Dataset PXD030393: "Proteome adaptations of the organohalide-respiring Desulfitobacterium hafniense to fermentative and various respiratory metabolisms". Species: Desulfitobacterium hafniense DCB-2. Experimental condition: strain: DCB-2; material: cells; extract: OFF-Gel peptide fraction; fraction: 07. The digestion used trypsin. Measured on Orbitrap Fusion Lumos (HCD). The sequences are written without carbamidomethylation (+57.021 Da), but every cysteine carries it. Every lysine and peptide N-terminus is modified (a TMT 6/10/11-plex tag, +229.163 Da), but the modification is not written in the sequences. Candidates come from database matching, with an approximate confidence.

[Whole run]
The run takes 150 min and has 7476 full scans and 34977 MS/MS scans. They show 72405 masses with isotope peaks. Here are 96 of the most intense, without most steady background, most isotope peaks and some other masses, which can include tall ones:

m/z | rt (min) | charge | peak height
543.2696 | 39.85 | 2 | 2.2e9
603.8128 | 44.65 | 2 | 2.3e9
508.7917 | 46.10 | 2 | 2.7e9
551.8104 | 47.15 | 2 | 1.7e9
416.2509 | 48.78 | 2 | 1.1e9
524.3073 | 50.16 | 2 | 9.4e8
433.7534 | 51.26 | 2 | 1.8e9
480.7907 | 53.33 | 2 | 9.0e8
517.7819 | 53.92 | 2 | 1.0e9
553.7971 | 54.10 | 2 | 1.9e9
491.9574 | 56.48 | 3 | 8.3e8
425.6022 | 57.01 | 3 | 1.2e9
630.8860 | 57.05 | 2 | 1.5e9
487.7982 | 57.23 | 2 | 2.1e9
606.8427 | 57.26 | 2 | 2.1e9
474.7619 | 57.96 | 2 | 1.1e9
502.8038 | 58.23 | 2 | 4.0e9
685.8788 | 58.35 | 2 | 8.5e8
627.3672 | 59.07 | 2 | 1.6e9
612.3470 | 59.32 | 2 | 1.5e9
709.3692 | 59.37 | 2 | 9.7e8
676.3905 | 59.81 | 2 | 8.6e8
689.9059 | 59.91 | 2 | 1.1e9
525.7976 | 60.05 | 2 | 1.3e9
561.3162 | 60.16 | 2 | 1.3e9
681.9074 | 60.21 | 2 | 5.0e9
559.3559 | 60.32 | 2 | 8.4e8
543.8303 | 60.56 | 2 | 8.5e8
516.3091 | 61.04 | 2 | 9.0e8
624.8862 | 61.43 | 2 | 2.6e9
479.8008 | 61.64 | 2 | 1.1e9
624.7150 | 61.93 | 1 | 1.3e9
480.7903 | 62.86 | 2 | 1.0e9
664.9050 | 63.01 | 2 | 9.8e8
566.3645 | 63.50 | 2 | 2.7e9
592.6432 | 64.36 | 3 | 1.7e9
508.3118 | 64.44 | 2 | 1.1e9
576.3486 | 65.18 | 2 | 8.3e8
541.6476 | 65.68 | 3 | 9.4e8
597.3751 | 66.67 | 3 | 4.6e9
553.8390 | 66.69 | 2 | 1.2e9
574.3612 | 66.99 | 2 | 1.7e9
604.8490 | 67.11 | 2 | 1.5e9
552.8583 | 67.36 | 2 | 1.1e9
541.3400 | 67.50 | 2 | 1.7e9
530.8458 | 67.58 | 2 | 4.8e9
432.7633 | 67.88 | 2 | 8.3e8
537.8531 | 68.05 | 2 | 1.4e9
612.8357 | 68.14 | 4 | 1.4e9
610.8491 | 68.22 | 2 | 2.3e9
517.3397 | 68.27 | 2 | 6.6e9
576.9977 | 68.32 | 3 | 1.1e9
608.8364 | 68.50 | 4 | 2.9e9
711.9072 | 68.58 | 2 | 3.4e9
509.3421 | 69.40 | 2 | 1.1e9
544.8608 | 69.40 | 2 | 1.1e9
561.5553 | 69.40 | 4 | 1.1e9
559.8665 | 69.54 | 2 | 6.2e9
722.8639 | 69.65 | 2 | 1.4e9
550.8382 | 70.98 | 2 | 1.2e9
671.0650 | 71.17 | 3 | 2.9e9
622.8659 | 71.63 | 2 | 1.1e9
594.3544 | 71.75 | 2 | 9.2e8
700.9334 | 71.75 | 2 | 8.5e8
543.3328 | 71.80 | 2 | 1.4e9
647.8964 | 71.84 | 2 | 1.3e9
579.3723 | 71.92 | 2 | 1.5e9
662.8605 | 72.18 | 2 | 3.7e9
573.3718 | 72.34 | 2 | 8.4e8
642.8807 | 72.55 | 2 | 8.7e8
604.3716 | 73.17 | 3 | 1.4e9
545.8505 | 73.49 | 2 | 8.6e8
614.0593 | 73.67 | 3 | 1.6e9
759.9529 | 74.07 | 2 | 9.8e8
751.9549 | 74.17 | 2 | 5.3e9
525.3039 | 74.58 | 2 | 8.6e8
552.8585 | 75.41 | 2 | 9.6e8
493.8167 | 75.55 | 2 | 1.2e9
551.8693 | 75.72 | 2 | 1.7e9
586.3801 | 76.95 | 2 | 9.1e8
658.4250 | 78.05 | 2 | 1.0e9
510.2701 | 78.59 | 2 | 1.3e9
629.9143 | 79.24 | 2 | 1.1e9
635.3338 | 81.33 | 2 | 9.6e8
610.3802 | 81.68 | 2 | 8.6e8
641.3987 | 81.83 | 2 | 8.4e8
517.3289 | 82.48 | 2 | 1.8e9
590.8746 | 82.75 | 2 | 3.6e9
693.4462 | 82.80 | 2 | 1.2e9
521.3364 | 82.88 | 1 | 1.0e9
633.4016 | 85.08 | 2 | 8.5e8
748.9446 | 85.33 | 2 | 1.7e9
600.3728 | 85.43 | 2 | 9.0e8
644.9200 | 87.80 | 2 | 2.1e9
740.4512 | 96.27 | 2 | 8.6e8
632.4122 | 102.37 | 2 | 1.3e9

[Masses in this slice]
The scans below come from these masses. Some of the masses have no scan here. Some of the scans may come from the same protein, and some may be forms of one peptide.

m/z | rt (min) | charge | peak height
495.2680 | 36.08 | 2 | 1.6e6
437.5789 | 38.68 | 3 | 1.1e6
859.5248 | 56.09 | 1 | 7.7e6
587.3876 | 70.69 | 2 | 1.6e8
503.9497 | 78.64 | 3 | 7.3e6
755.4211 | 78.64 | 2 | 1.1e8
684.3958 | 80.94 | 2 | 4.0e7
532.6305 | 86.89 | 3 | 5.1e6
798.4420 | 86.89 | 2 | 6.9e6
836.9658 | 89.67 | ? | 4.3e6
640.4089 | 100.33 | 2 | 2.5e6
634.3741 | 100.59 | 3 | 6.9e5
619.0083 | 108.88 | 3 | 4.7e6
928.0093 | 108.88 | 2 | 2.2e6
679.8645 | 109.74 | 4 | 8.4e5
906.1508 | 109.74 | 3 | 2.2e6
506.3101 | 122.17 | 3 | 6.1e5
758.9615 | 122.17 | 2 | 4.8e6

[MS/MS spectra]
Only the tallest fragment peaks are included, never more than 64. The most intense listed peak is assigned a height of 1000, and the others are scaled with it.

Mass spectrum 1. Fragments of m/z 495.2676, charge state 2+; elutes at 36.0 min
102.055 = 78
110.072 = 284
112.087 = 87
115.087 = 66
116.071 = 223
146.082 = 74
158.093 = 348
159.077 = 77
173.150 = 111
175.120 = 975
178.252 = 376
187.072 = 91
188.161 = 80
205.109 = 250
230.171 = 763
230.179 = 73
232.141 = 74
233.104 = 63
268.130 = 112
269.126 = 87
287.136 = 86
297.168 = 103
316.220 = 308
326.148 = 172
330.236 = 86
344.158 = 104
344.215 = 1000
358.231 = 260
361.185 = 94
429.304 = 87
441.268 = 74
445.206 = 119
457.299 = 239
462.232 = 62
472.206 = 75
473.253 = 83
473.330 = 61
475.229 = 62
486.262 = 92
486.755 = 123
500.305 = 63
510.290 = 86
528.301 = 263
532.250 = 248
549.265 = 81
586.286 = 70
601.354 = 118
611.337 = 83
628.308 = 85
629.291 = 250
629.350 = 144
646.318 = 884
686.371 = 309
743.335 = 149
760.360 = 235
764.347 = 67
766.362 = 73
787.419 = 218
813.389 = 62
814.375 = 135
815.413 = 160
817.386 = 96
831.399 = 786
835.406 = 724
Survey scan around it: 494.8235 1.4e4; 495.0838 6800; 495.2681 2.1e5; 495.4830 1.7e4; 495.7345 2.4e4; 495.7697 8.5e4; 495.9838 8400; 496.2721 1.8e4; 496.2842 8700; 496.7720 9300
Identified fragments: 175.120 [y1], 361.185 [y3], 462.232 [y4], 549.265 [y5], 646.318 [y6], 344.215 [b1], 441.268 [b2], 528.301 [b3], 629.350 [b4], 686.371 [b5], 815.413 [b6], 158.093 [y1-NH3], 287.136 [y2-NH3], 344.158 [y3-NH3], 445.206 [y4-NH3], 628.308 [y6-H2O], 629.291 [y6-NH3], 510.290 [b3-H2O], 611.337 [b4-H2O], 316.220 [a1], 500.305 [a3], 601.354 [a4], 787.419 [a6], 486.262 [parent-H2O 2+], 486.755 [parent-NH3 2+], 159.077 [internal TG], 187.072 [internal GE], 472.206 [internal PSTGE], 102.055 [immonium E], 112.087 [immonium R-NH3], 230.171 [whole tag]
Assignment: NPSTGER, 99%

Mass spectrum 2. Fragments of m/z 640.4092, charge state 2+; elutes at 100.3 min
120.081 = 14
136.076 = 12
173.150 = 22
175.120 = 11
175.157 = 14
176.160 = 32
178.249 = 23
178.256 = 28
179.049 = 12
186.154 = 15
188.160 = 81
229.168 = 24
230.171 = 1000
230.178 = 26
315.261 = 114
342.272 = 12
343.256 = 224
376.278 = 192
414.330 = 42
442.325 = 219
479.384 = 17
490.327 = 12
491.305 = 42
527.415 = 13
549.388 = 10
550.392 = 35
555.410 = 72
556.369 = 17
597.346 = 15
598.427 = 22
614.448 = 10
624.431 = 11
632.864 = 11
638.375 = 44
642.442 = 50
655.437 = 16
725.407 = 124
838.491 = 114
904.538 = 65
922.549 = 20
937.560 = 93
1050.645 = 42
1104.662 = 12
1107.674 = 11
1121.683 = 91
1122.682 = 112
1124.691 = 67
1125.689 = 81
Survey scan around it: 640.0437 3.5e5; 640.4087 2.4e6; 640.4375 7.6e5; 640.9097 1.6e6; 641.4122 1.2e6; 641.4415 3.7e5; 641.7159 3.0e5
Identified fragments: 376.278 [y1], 491.305 [y2], 638.375 [y3], 725.407 [y4], 838.491 [y5], 937.560 [y6], 343.256 [b1], 442.325 [b2], 555.410 [b3], 642.442 [b4], 904.538 [b6], 624.431 [b4-H2O], 315.261 [a1], 414.330 [a2], 527.415 [a3], 614.448 [a4], 120.081 [immonium F], 230.171 [whole tag]
Assignment: LVISFDK, 99%

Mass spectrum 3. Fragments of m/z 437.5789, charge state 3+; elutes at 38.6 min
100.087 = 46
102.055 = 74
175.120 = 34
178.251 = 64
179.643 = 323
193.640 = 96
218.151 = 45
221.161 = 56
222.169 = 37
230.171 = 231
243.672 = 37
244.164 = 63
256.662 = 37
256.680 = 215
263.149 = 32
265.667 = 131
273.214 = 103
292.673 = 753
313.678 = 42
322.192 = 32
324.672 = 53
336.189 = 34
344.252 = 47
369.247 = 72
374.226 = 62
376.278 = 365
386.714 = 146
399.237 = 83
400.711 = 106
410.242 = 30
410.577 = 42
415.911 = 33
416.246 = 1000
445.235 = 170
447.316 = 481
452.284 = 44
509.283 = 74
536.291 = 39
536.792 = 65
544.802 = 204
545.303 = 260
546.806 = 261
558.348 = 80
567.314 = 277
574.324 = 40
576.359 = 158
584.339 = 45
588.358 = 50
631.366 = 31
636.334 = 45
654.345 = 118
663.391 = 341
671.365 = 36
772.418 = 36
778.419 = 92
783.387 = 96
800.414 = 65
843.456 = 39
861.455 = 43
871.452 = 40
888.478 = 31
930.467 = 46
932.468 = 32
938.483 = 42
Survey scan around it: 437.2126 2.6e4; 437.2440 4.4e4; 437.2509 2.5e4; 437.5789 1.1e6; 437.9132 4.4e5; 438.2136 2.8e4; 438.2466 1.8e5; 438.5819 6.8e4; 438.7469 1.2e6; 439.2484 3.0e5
Identified fragments: 376.278 [y1], 447.316 [y2], 576.359 [y3], 663.391 [y4], 778.419 [y5], 193.640 [b1 2+], 324.672 [b3 2+], 558.348 [y3-H2O], 861.455 [y6-CH4SO], 584.339 [b3-CH4SO], 800.414 [b5-CH4SO], 871.452 [b6-CH4SO], 416.246 [parent-CH4SO 3+], 102.055 [immonium E], 230.171 [whole tag]
Assignment: RM[Oxidation]DSEAK, 99%

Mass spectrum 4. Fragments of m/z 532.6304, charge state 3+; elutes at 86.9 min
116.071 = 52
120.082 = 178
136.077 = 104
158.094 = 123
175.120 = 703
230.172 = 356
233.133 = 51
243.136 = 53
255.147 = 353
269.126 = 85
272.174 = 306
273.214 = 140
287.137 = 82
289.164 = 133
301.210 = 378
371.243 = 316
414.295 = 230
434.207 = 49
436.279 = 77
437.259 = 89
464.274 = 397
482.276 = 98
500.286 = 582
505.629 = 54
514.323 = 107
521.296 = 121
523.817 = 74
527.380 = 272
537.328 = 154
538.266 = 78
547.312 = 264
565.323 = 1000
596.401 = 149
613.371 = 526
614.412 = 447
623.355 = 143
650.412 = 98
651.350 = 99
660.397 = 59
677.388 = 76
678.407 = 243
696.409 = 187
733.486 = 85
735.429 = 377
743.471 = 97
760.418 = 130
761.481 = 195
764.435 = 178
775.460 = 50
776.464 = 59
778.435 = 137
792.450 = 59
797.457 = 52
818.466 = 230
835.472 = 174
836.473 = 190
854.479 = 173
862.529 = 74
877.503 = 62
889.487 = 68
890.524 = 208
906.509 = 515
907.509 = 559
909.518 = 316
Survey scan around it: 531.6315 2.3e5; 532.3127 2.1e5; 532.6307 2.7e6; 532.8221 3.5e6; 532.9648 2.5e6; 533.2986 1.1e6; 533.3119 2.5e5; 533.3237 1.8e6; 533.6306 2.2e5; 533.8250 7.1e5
Identified fragments: 175.120 [y1], 272.174 [y2], 371.243 [y3], 500.286 [y4], 613.371 [y5], 301.210 [b1], 464.274 [b2], 565.323 [b3], 678.407 [b4], 735.429 [b5], 836.473 [b6], 158.094 [y1-NH3], 255.147 [y2-NH3], 482.276 [y4-H2O], 696.409 [y6-CH4SO], 797.457 [y7-CH4SO], 854.479 [y8-CH4SO], 547.312 [b3-H2O], 660.397 [b4-H2O], 818.466 [b6-H2O], 273.214 [a1], 436.279 [a2], 537.328 [a3], 650.412 [a4], 243.136 [internal IE], 136.077 [immonium Y], 230.172 [whole tag]
Assignment: AYTIGTM[Oxidation]IEVPR, 99%

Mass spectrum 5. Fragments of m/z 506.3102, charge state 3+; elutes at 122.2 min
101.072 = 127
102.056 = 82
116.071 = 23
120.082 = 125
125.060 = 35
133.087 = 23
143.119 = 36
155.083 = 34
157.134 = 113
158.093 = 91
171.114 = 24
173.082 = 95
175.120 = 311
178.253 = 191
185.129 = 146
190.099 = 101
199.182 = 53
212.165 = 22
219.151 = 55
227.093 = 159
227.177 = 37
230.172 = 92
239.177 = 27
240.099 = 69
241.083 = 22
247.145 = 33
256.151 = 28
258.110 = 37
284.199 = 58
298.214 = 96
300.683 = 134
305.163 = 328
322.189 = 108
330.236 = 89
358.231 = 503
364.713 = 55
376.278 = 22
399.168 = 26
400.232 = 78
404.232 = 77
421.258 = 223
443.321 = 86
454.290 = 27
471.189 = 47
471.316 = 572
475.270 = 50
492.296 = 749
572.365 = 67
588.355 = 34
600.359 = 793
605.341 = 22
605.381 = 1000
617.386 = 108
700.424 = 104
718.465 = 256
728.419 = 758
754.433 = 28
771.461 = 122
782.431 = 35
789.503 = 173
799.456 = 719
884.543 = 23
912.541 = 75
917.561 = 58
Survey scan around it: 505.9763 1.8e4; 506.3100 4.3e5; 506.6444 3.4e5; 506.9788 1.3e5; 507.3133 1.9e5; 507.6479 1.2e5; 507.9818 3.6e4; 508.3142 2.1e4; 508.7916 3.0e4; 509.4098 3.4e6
Identified fragments: 175.120 [y1], 322.189 [y2], 421.258 [y3], 492.296 [y4], 605.381 [y5], 718.465 [y6], 789.503 [y7], 917.561 [y8], 358.231 [b1], 471.316 [b2], 600.359 [b3], 728.419 [b4], 799.456 [b5], 912.541 [b6], 158.093 [y1-NH3], 305.163 [y2-NH3], 404.232 [y3-NH3], 475.270 [y4-NH3], 588.355 [y5-NH3], 454.290 [b2-NH3], 782.431 [b5-NH3], 330.236 [a1], 443.321 [a2], 572.365 [a3], 700.424 [a4], 771.461 [a5], 884.543 [a6], 143.119 [internal AV-CO], 157.134 [internal AI-CO], 171.114 [internal AV], 185.129 [internal AI], 199.182 [internal IL-CO], 219.151 [internal VF-CO], 227.177 [internal IL], 240.099 [internal EQ-H2O], 247.145 [internal VF], 258.110 [internal EQ], 284.199 [internal LAV], 298.214 [internal AIL], 101.072 [immonium Q], 102.056 [immonium E], 120.082 [immonium F], 230.172 [whole tag]
Assignment: QLEQAILAVFR, 99%

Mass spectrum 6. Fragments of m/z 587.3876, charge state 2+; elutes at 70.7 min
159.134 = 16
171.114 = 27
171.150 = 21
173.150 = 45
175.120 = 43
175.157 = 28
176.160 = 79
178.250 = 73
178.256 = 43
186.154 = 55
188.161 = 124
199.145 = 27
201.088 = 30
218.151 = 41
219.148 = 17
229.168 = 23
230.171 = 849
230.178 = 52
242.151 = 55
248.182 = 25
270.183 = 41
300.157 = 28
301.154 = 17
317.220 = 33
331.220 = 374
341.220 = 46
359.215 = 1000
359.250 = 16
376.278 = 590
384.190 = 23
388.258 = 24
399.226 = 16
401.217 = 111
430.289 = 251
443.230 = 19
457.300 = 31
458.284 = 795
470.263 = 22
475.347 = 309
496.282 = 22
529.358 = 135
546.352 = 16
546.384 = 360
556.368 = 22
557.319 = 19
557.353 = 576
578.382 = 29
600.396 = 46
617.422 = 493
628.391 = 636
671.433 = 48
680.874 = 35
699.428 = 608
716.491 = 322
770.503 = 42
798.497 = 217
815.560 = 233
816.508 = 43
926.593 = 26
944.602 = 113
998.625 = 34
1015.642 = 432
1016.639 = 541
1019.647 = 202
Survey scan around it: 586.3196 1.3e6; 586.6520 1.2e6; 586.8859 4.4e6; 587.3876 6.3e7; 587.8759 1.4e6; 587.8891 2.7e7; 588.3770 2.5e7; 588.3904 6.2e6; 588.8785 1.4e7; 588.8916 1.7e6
Identified fragments: 376.278 [y1], 475.347 [y2], 546.384 [y3], 617.422 [y4], 716.491 [y5], 815.560 [y6], 359.215 [b1], 458.284 [b2], 557.353 [b3], 628.391 [b4], 699.428 [b5], 798.497 [b6], 359.250 [y1-NH3], 600.396 [y4-NH3], 331.220 [a1], 430.289 [a2], 529.358 [a3], 671.433 [a5], 770.503 [a6], 578.382 [parent-H2O 2+], 171.114 [internal VA], 171.150 [internal VV-CO], 199.145 [internal VV], 242.151 [internal VAA], 270.183 [internal VVA], 341.220 [internal VVAA], 230.171 [whole tag]
Assignment: EVVAAVK, 99%

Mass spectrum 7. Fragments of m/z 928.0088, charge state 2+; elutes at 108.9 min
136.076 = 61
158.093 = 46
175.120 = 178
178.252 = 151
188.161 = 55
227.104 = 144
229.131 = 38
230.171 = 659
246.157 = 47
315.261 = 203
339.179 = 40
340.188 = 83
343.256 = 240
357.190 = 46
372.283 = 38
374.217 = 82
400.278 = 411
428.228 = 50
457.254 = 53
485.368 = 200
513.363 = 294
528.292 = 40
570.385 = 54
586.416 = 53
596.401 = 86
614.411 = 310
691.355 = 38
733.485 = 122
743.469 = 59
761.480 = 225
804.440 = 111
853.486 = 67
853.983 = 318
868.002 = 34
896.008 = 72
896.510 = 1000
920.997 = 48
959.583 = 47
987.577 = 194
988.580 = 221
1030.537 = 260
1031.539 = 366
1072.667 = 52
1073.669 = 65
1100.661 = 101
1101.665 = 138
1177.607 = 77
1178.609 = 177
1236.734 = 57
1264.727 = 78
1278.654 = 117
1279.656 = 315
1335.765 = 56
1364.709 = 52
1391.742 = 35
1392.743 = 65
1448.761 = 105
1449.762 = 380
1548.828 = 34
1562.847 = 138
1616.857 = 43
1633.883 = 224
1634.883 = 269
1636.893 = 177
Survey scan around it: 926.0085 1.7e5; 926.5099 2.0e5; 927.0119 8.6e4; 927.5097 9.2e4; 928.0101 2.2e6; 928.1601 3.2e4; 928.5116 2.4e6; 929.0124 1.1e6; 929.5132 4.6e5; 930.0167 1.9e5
Identified fragments: 175.120 [y1], 246.157 [y2], 374.217 [y3], 343.256 [b1], 400.278 [b2], 513.363 [b3], 614.411 [b4], 761.480 [b5], 987.577 [b7], 1100.661 [b8], 158.093 [y1-NH3], 229.131 [y2-NH3], 357.190 [y3-NH3], 457.254 [y4-CH4SO], 528.292 [y5-CH4SO], 691.355 [y6-CH4SO], 804.440 [y7-CH4SO], 1030.537 [y9-CH4SO], 1177.607 [y10-CH4SO], 1278.654 [y11-CH4SO], 1391.742 [y12-CH4SO], 1448.761 [y13-CH4SO], 596.401 [b4-H2O], 743.469 [b5-H2O], 315.261 [a1], 372.283 [a2], 485.368 [a3], 586.416 [a4], 733.485 [a5], 959.583 [a7], 1072.667 [a8], 896.008 [parent-CH4SO 2+], 340.188 [internal PEI], 136.076 [immonium Y], 230.171 [whole tag], 988.580 [b7 M+1], 1073.669 [a8 M+1], 1101.665 [b8 M+1]
Assignment: LGITFPEIYAM[Oxidation]QAR, 99%

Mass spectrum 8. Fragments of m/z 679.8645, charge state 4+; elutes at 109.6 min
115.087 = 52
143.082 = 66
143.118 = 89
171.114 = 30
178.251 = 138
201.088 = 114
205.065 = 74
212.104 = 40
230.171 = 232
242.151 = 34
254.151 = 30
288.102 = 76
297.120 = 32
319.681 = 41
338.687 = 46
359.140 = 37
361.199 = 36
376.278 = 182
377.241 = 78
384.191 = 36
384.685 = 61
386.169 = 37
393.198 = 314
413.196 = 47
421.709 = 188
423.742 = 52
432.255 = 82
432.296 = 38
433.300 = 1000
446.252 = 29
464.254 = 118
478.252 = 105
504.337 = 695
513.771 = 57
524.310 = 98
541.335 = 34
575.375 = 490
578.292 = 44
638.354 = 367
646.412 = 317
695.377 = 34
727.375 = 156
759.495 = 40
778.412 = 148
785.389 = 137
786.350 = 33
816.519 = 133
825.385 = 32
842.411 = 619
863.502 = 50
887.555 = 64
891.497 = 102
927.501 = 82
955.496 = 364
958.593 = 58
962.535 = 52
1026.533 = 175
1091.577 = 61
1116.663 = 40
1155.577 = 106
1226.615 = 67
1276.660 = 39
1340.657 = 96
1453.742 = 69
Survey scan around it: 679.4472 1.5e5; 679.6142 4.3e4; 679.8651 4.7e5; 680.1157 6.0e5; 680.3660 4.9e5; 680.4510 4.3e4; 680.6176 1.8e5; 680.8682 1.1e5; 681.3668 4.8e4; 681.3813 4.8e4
Identified fragments: 376.278 [y1], 433.300 [y2], 504.337 [y3], 575.375 [y4], 646.412 [y5], 759.495 [y6], 816.519 [y7], 887.555 [y8], 958.593 [y9], 1116.663 [y11], 377.241 [b1], 524.310 [b2], 638.354 [b3], 785.389 [b4], 842.411 [b5], 955.496 [b6], 1026.533 [b7], 1155.577 [b8], 1226.615 [b9], 1340.657 [b10], 1453.742 [b11], 778.412 [b5-CH4SO], 825.385 [b5-NH3], 891.497 [b6-CH4SO], 962.535 [b7-CH4SO], 1091.577 [b8-CH4SO], 1276.660 [b10-CH4SO], 927.501 [a6], 115.087 [internal AA-CO], 143.082 [internal AA], 143.118 [internal GI-CO], 171.114 [internal GI], 201.088 [internal AE], 205.065 [internal M[Oxidation]G], 242.151 [internal GIA], 386.169 [internal AEAN], 230.171 [whole tag]
Assignment: FFNM[Oxidation]GIAEANLM[Oxidation]GTAAGLAAAGK, 99%

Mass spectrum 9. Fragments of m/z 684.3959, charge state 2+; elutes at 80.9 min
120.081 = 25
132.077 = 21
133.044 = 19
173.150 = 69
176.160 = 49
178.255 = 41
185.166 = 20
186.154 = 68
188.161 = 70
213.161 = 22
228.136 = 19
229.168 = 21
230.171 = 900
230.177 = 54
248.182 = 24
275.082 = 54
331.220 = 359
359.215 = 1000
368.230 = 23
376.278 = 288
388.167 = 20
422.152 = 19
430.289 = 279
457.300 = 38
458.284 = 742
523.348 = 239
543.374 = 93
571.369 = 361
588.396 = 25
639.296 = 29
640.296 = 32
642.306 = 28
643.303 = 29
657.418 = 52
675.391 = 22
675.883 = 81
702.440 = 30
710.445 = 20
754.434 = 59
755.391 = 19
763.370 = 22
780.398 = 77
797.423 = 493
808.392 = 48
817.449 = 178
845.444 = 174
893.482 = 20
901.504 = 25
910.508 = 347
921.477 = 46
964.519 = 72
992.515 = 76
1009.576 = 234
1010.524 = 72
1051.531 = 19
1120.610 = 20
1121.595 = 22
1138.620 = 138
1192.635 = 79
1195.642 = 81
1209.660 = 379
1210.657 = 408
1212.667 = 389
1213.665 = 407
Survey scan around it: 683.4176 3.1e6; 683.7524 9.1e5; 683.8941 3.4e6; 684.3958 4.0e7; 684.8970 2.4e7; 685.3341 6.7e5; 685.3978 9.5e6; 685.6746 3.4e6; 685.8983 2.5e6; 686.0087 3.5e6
Identified fragments: 376.278 [y1], 523.348 [y2], 797.423 [y4], 910.508 [y5], 1009.576 [y6], 359.215 [b1], 458.284 [b2], 571.369 [b3], 845.444 [b5], 992.515 [b6], 780.398 [y4-NH3], 893.482 [y5-NH3], 331.220 [a1], 430.289 [a2], 543.374 [a3], 817.449 [a5], 964.519 [a6], 675.391 [parent-H2O 2+], 675.883 [parent-NH3 2+], 185.166 [internal VI-CO], 213.161 [internal VI], 228.136 [internal IN], 275.082 [internal NC], 388.167 [internal INC], 422.152 [internal NCF], 120.081 [immonium F], 133.044 [immonium C(cam)], 230.171 [whole tag]
Assignment: EVINCFK, 98%

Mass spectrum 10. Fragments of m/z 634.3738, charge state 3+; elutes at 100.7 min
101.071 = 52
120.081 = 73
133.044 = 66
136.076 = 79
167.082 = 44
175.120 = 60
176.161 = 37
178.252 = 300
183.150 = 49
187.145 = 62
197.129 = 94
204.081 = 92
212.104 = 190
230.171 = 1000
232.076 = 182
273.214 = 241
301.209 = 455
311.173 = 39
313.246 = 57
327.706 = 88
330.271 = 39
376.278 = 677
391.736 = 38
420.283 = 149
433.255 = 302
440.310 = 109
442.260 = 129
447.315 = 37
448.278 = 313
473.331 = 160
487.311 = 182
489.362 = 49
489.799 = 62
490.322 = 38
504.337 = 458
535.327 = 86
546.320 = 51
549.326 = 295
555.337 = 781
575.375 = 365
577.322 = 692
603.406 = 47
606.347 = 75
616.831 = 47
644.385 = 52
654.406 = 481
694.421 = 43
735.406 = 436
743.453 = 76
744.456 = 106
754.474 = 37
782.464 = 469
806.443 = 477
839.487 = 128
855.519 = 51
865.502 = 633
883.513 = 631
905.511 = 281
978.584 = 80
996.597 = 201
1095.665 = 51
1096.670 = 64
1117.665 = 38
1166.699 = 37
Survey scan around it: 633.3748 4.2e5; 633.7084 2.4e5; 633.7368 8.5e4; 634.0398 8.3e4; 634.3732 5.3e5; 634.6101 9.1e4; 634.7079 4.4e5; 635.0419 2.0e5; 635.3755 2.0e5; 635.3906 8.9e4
Identified fragments: 376.278 [y1], 504.337 [y2], 575.375 [y3], 735.406 [y4], 806.443 [y5], 905.511 [y6], 440.310 [b2], 555.337 [b3], 654.406 [b4], 782.464 [b5], 883.513 [b6], 996.597 [b7], 1095.665 [b8], 1166.699 [b9], 487.311 [y2-NH3], 865.502 [b6-H2O], 978.584 [b7-H2O], 754.474 [a5], 855.519 [a6], 204.081 [internal AC-CO], 232.076 [internal AC], 101.071 [immonium Q], 133.044 [immonium C(cam)], 230.171 [whole tag], 1096.670 [b8 M+1]
Assignment: PLDVQTIVACAQK, 99%

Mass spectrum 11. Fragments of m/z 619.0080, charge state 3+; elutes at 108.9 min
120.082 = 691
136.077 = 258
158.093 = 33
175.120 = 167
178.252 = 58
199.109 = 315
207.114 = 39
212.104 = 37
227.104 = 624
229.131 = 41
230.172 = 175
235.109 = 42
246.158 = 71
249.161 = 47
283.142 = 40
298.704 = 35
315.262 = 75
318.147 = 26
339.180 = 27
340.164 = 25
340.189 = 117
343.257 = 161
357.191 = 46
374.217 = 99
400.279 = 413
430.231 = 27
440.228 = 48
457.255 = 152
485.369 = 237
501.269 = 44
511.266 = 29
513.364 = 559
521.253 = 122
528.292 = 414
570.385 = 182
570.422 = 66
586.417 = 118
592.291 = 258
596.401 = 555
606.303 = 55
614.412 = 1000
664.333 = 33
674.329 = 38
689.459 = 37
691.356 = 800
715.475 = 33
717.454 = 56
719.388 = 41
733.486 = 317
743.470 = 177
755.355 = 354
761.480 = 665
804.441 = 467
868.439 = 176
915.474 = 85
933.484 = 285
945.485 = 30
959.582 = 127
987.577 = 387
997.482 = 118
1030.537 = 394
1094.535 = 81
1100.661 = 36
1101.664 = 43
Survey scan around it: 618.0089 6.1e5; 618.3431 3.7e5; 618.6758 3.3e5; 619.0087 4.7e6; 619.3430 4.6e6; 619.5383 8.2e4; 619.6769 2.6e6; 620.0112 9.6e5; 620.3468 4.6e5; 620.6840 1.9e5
The same neutral mass as scan 7, at another charge and at about the same time. The peaks in common include that scan's b3, b4, b5, b7, b8, y1, y2 and y3.
Identified fragments: 175.120 [y1], 246.158 [y2], 374.217 [y3], 521.253 [y4], 592.291 [y5], 755.355 [y6], 868.439 [y7], 997.482 [y8], 1094.535 [y9], 343.257 [b1], 400.279 [b2], 513.364 [b3], 614.412 [b4], 761.480 [b5], 987.577 [b7], 1100.661 [b8], 158.093 [y1-NH3], 229.131 [y2-NH3], 357.191 [y3-NH3], 457.255 [y4-CH4SO], 528.292 [y5-CH4SO], 691.356 [y6-CH4SO], 804.441 [y7-CH4SO], 933.484 [y8-CH4SO], 1030.537 [y9-CH4SO], 596.401 [b4-H2O], 743.470 [b5-H2O], 315.262 [a1], 485.369 [a3], 586.417 [a4], 733.486 [a5], 959.582 [a7], 199.109 [internal PE-CO], 207.114 [internal YA-CO], 227.104 [internal PE], 235.109 [internal YA], 340.189 [internal PEI], 120.082 [immonium F], 136.077 [immonium Y], 230.172 [whole tag], 1101.664 [b8 M+1]
Assignment: LGITFPEIYAM[Oxidation]QAR, 99%

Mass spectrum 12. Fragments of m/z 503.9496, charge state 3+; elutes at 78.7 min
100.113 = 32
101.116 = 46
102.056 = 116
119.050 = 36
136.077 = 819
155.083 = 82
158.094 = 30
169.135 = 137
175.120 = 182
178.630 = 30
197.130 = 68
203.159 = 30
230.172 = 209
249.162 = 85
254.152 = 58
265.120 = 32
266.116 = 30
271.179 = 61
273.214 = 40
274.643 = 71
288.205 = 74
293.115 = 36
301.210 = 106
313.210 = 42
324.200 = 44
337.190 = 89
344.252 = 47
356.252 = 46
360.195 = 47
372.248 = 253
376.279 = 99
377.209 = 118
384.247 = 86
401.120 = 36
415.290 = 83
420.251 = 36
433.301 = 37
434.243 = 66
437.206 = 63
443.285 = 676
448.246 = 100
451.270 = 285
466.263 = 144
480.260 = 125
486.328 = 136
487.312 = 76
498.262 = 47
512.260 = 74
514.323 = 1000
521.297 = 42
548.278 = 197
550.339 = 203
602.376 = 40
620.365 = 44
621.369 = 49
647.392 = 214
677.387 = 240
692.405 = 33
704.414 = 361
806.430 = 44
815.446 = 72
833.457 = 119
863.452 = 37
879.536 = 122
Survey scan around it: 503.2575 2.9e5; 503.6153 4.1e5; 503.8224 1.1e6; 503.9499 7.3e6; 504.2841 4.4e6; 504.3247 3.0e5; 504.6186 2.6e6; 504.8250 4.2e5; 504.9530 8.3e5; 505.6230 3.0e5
Identified fragments: 175.120 [y1], 288.205 [y2], 451.270 [y3], 550.339 [y4], 647.392 [y5], 324.200 [y5 2+], 704.414 [y6], 833.457 [y7], 301.210 [b1], 372.248 [b2], 443.285 [b3], 514.323 [b4], 677.387 [b5], 806.430 [b6], 863.452 [b7], 158.094 [y1-NH3], 271.179 [y2-NH3], 434.243 [y3-NH3], 815.446 [y7-H2O], 273.214 [a1], 344.252 [a2], 415.290 [a3], 486.328 [a4], 155.083 [internal GP], 169.135 [internal PV-CO], 197.130 [internal PV], 254.152 [internal GPV], 265.120 [internal YE-CO], 293.115 [internal YE], 360.195 [internal PVY], 102.056 [immonium E], 136.077 [immonium Y], 230.172 [whole tag]
Assignment: AAAAYEGPVYIR, 99%

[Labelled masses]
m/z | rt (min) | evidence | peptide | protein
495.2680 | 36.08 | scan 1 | NPSTGER | Pyruvate, phosphate dikinase (B8FUI7)
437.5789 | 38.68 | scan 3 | RM[Oxidation]DSEAK | Pyruvate, phosphate dikinase (B8FUI7)
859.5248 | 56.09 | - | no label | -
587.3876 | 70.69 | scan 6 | EVVAAVK | Transketolase central region (B8FYY7)
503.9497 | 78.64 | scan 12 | AAAAYEGPVYIR | Transketolase central region (B8FYY7)
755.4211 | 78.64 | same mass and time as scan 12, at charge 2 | AAAAYEGPVYIR | Transketolase central region (B8FYY7)
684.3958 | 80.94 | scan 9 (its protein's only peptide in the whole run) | EVINCFK | Thioredoxin domain protein (B8FX27) (rests on one peptide)
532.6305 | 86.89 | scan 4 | AYTIGTM[Oxidation]IEVPR | Pyruvate, phosphate dikinase (B8FUI7)
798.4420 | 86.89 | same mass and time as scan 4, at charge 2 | AYTIGTM[Oxidation]IEVPR | Pyruvate, phosphate dikinase (B8FUI7)
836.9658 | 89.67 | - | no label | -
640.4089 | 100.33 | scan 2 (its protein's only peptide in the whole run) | LVISFDK | Uncharacterized protein (B8FZS9) (rests on one peptide)
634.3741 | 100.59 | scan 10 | PLDVQTIVACAQK | Transketolase central region (B8FYY7)
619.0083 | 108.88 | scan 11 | LGITFPEIYAM[Oxidation]QAR | Pyruvate, phosphate dikinase (B8FUI7)
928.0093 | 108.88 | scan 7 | LGITFPEIYAM[Oxidation]QAR | Pyruvate, phosphate dikinase (B8FUI7)
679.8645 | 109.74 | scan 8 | FFNM[Oxidation]GIAEANLM[Oxidation]GTAAGLAAAGK | Transketolase central region (B8FYY7)
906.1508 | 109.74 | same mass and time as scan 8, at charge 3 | FFNM[Oxidation]GIAEANLM[Oxidation]GTAAGLAAAGK | Transketolase central region (B8FYY7)
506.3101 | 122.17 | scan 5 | QLEQAILAVFR | Pyruvate, phosphate dikinase (B8FUI7)
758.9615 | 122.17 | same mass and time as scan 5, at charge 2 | QLEQAILAVFR | Pyruvate, phosphate dikinase (B8FUI7)

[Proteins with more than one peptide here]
- Scans 1, 3, 4, 5, 7 and 11: 5 peptides of Pyruvate, phosphate dikinase (Dhaf_4251, B8FUI7). These scans cover residues 203-213, 260-266, 380-386, 675-688 and 742-753 of its 882 residues.
- Scans 6, 8, 10 and 12: 4 peptides of Transketolase central region (Dhaf_4744, B8FYY7). These scans cover residues 48-70, 150-161, 227-239 and 299-305 of its 311 residues.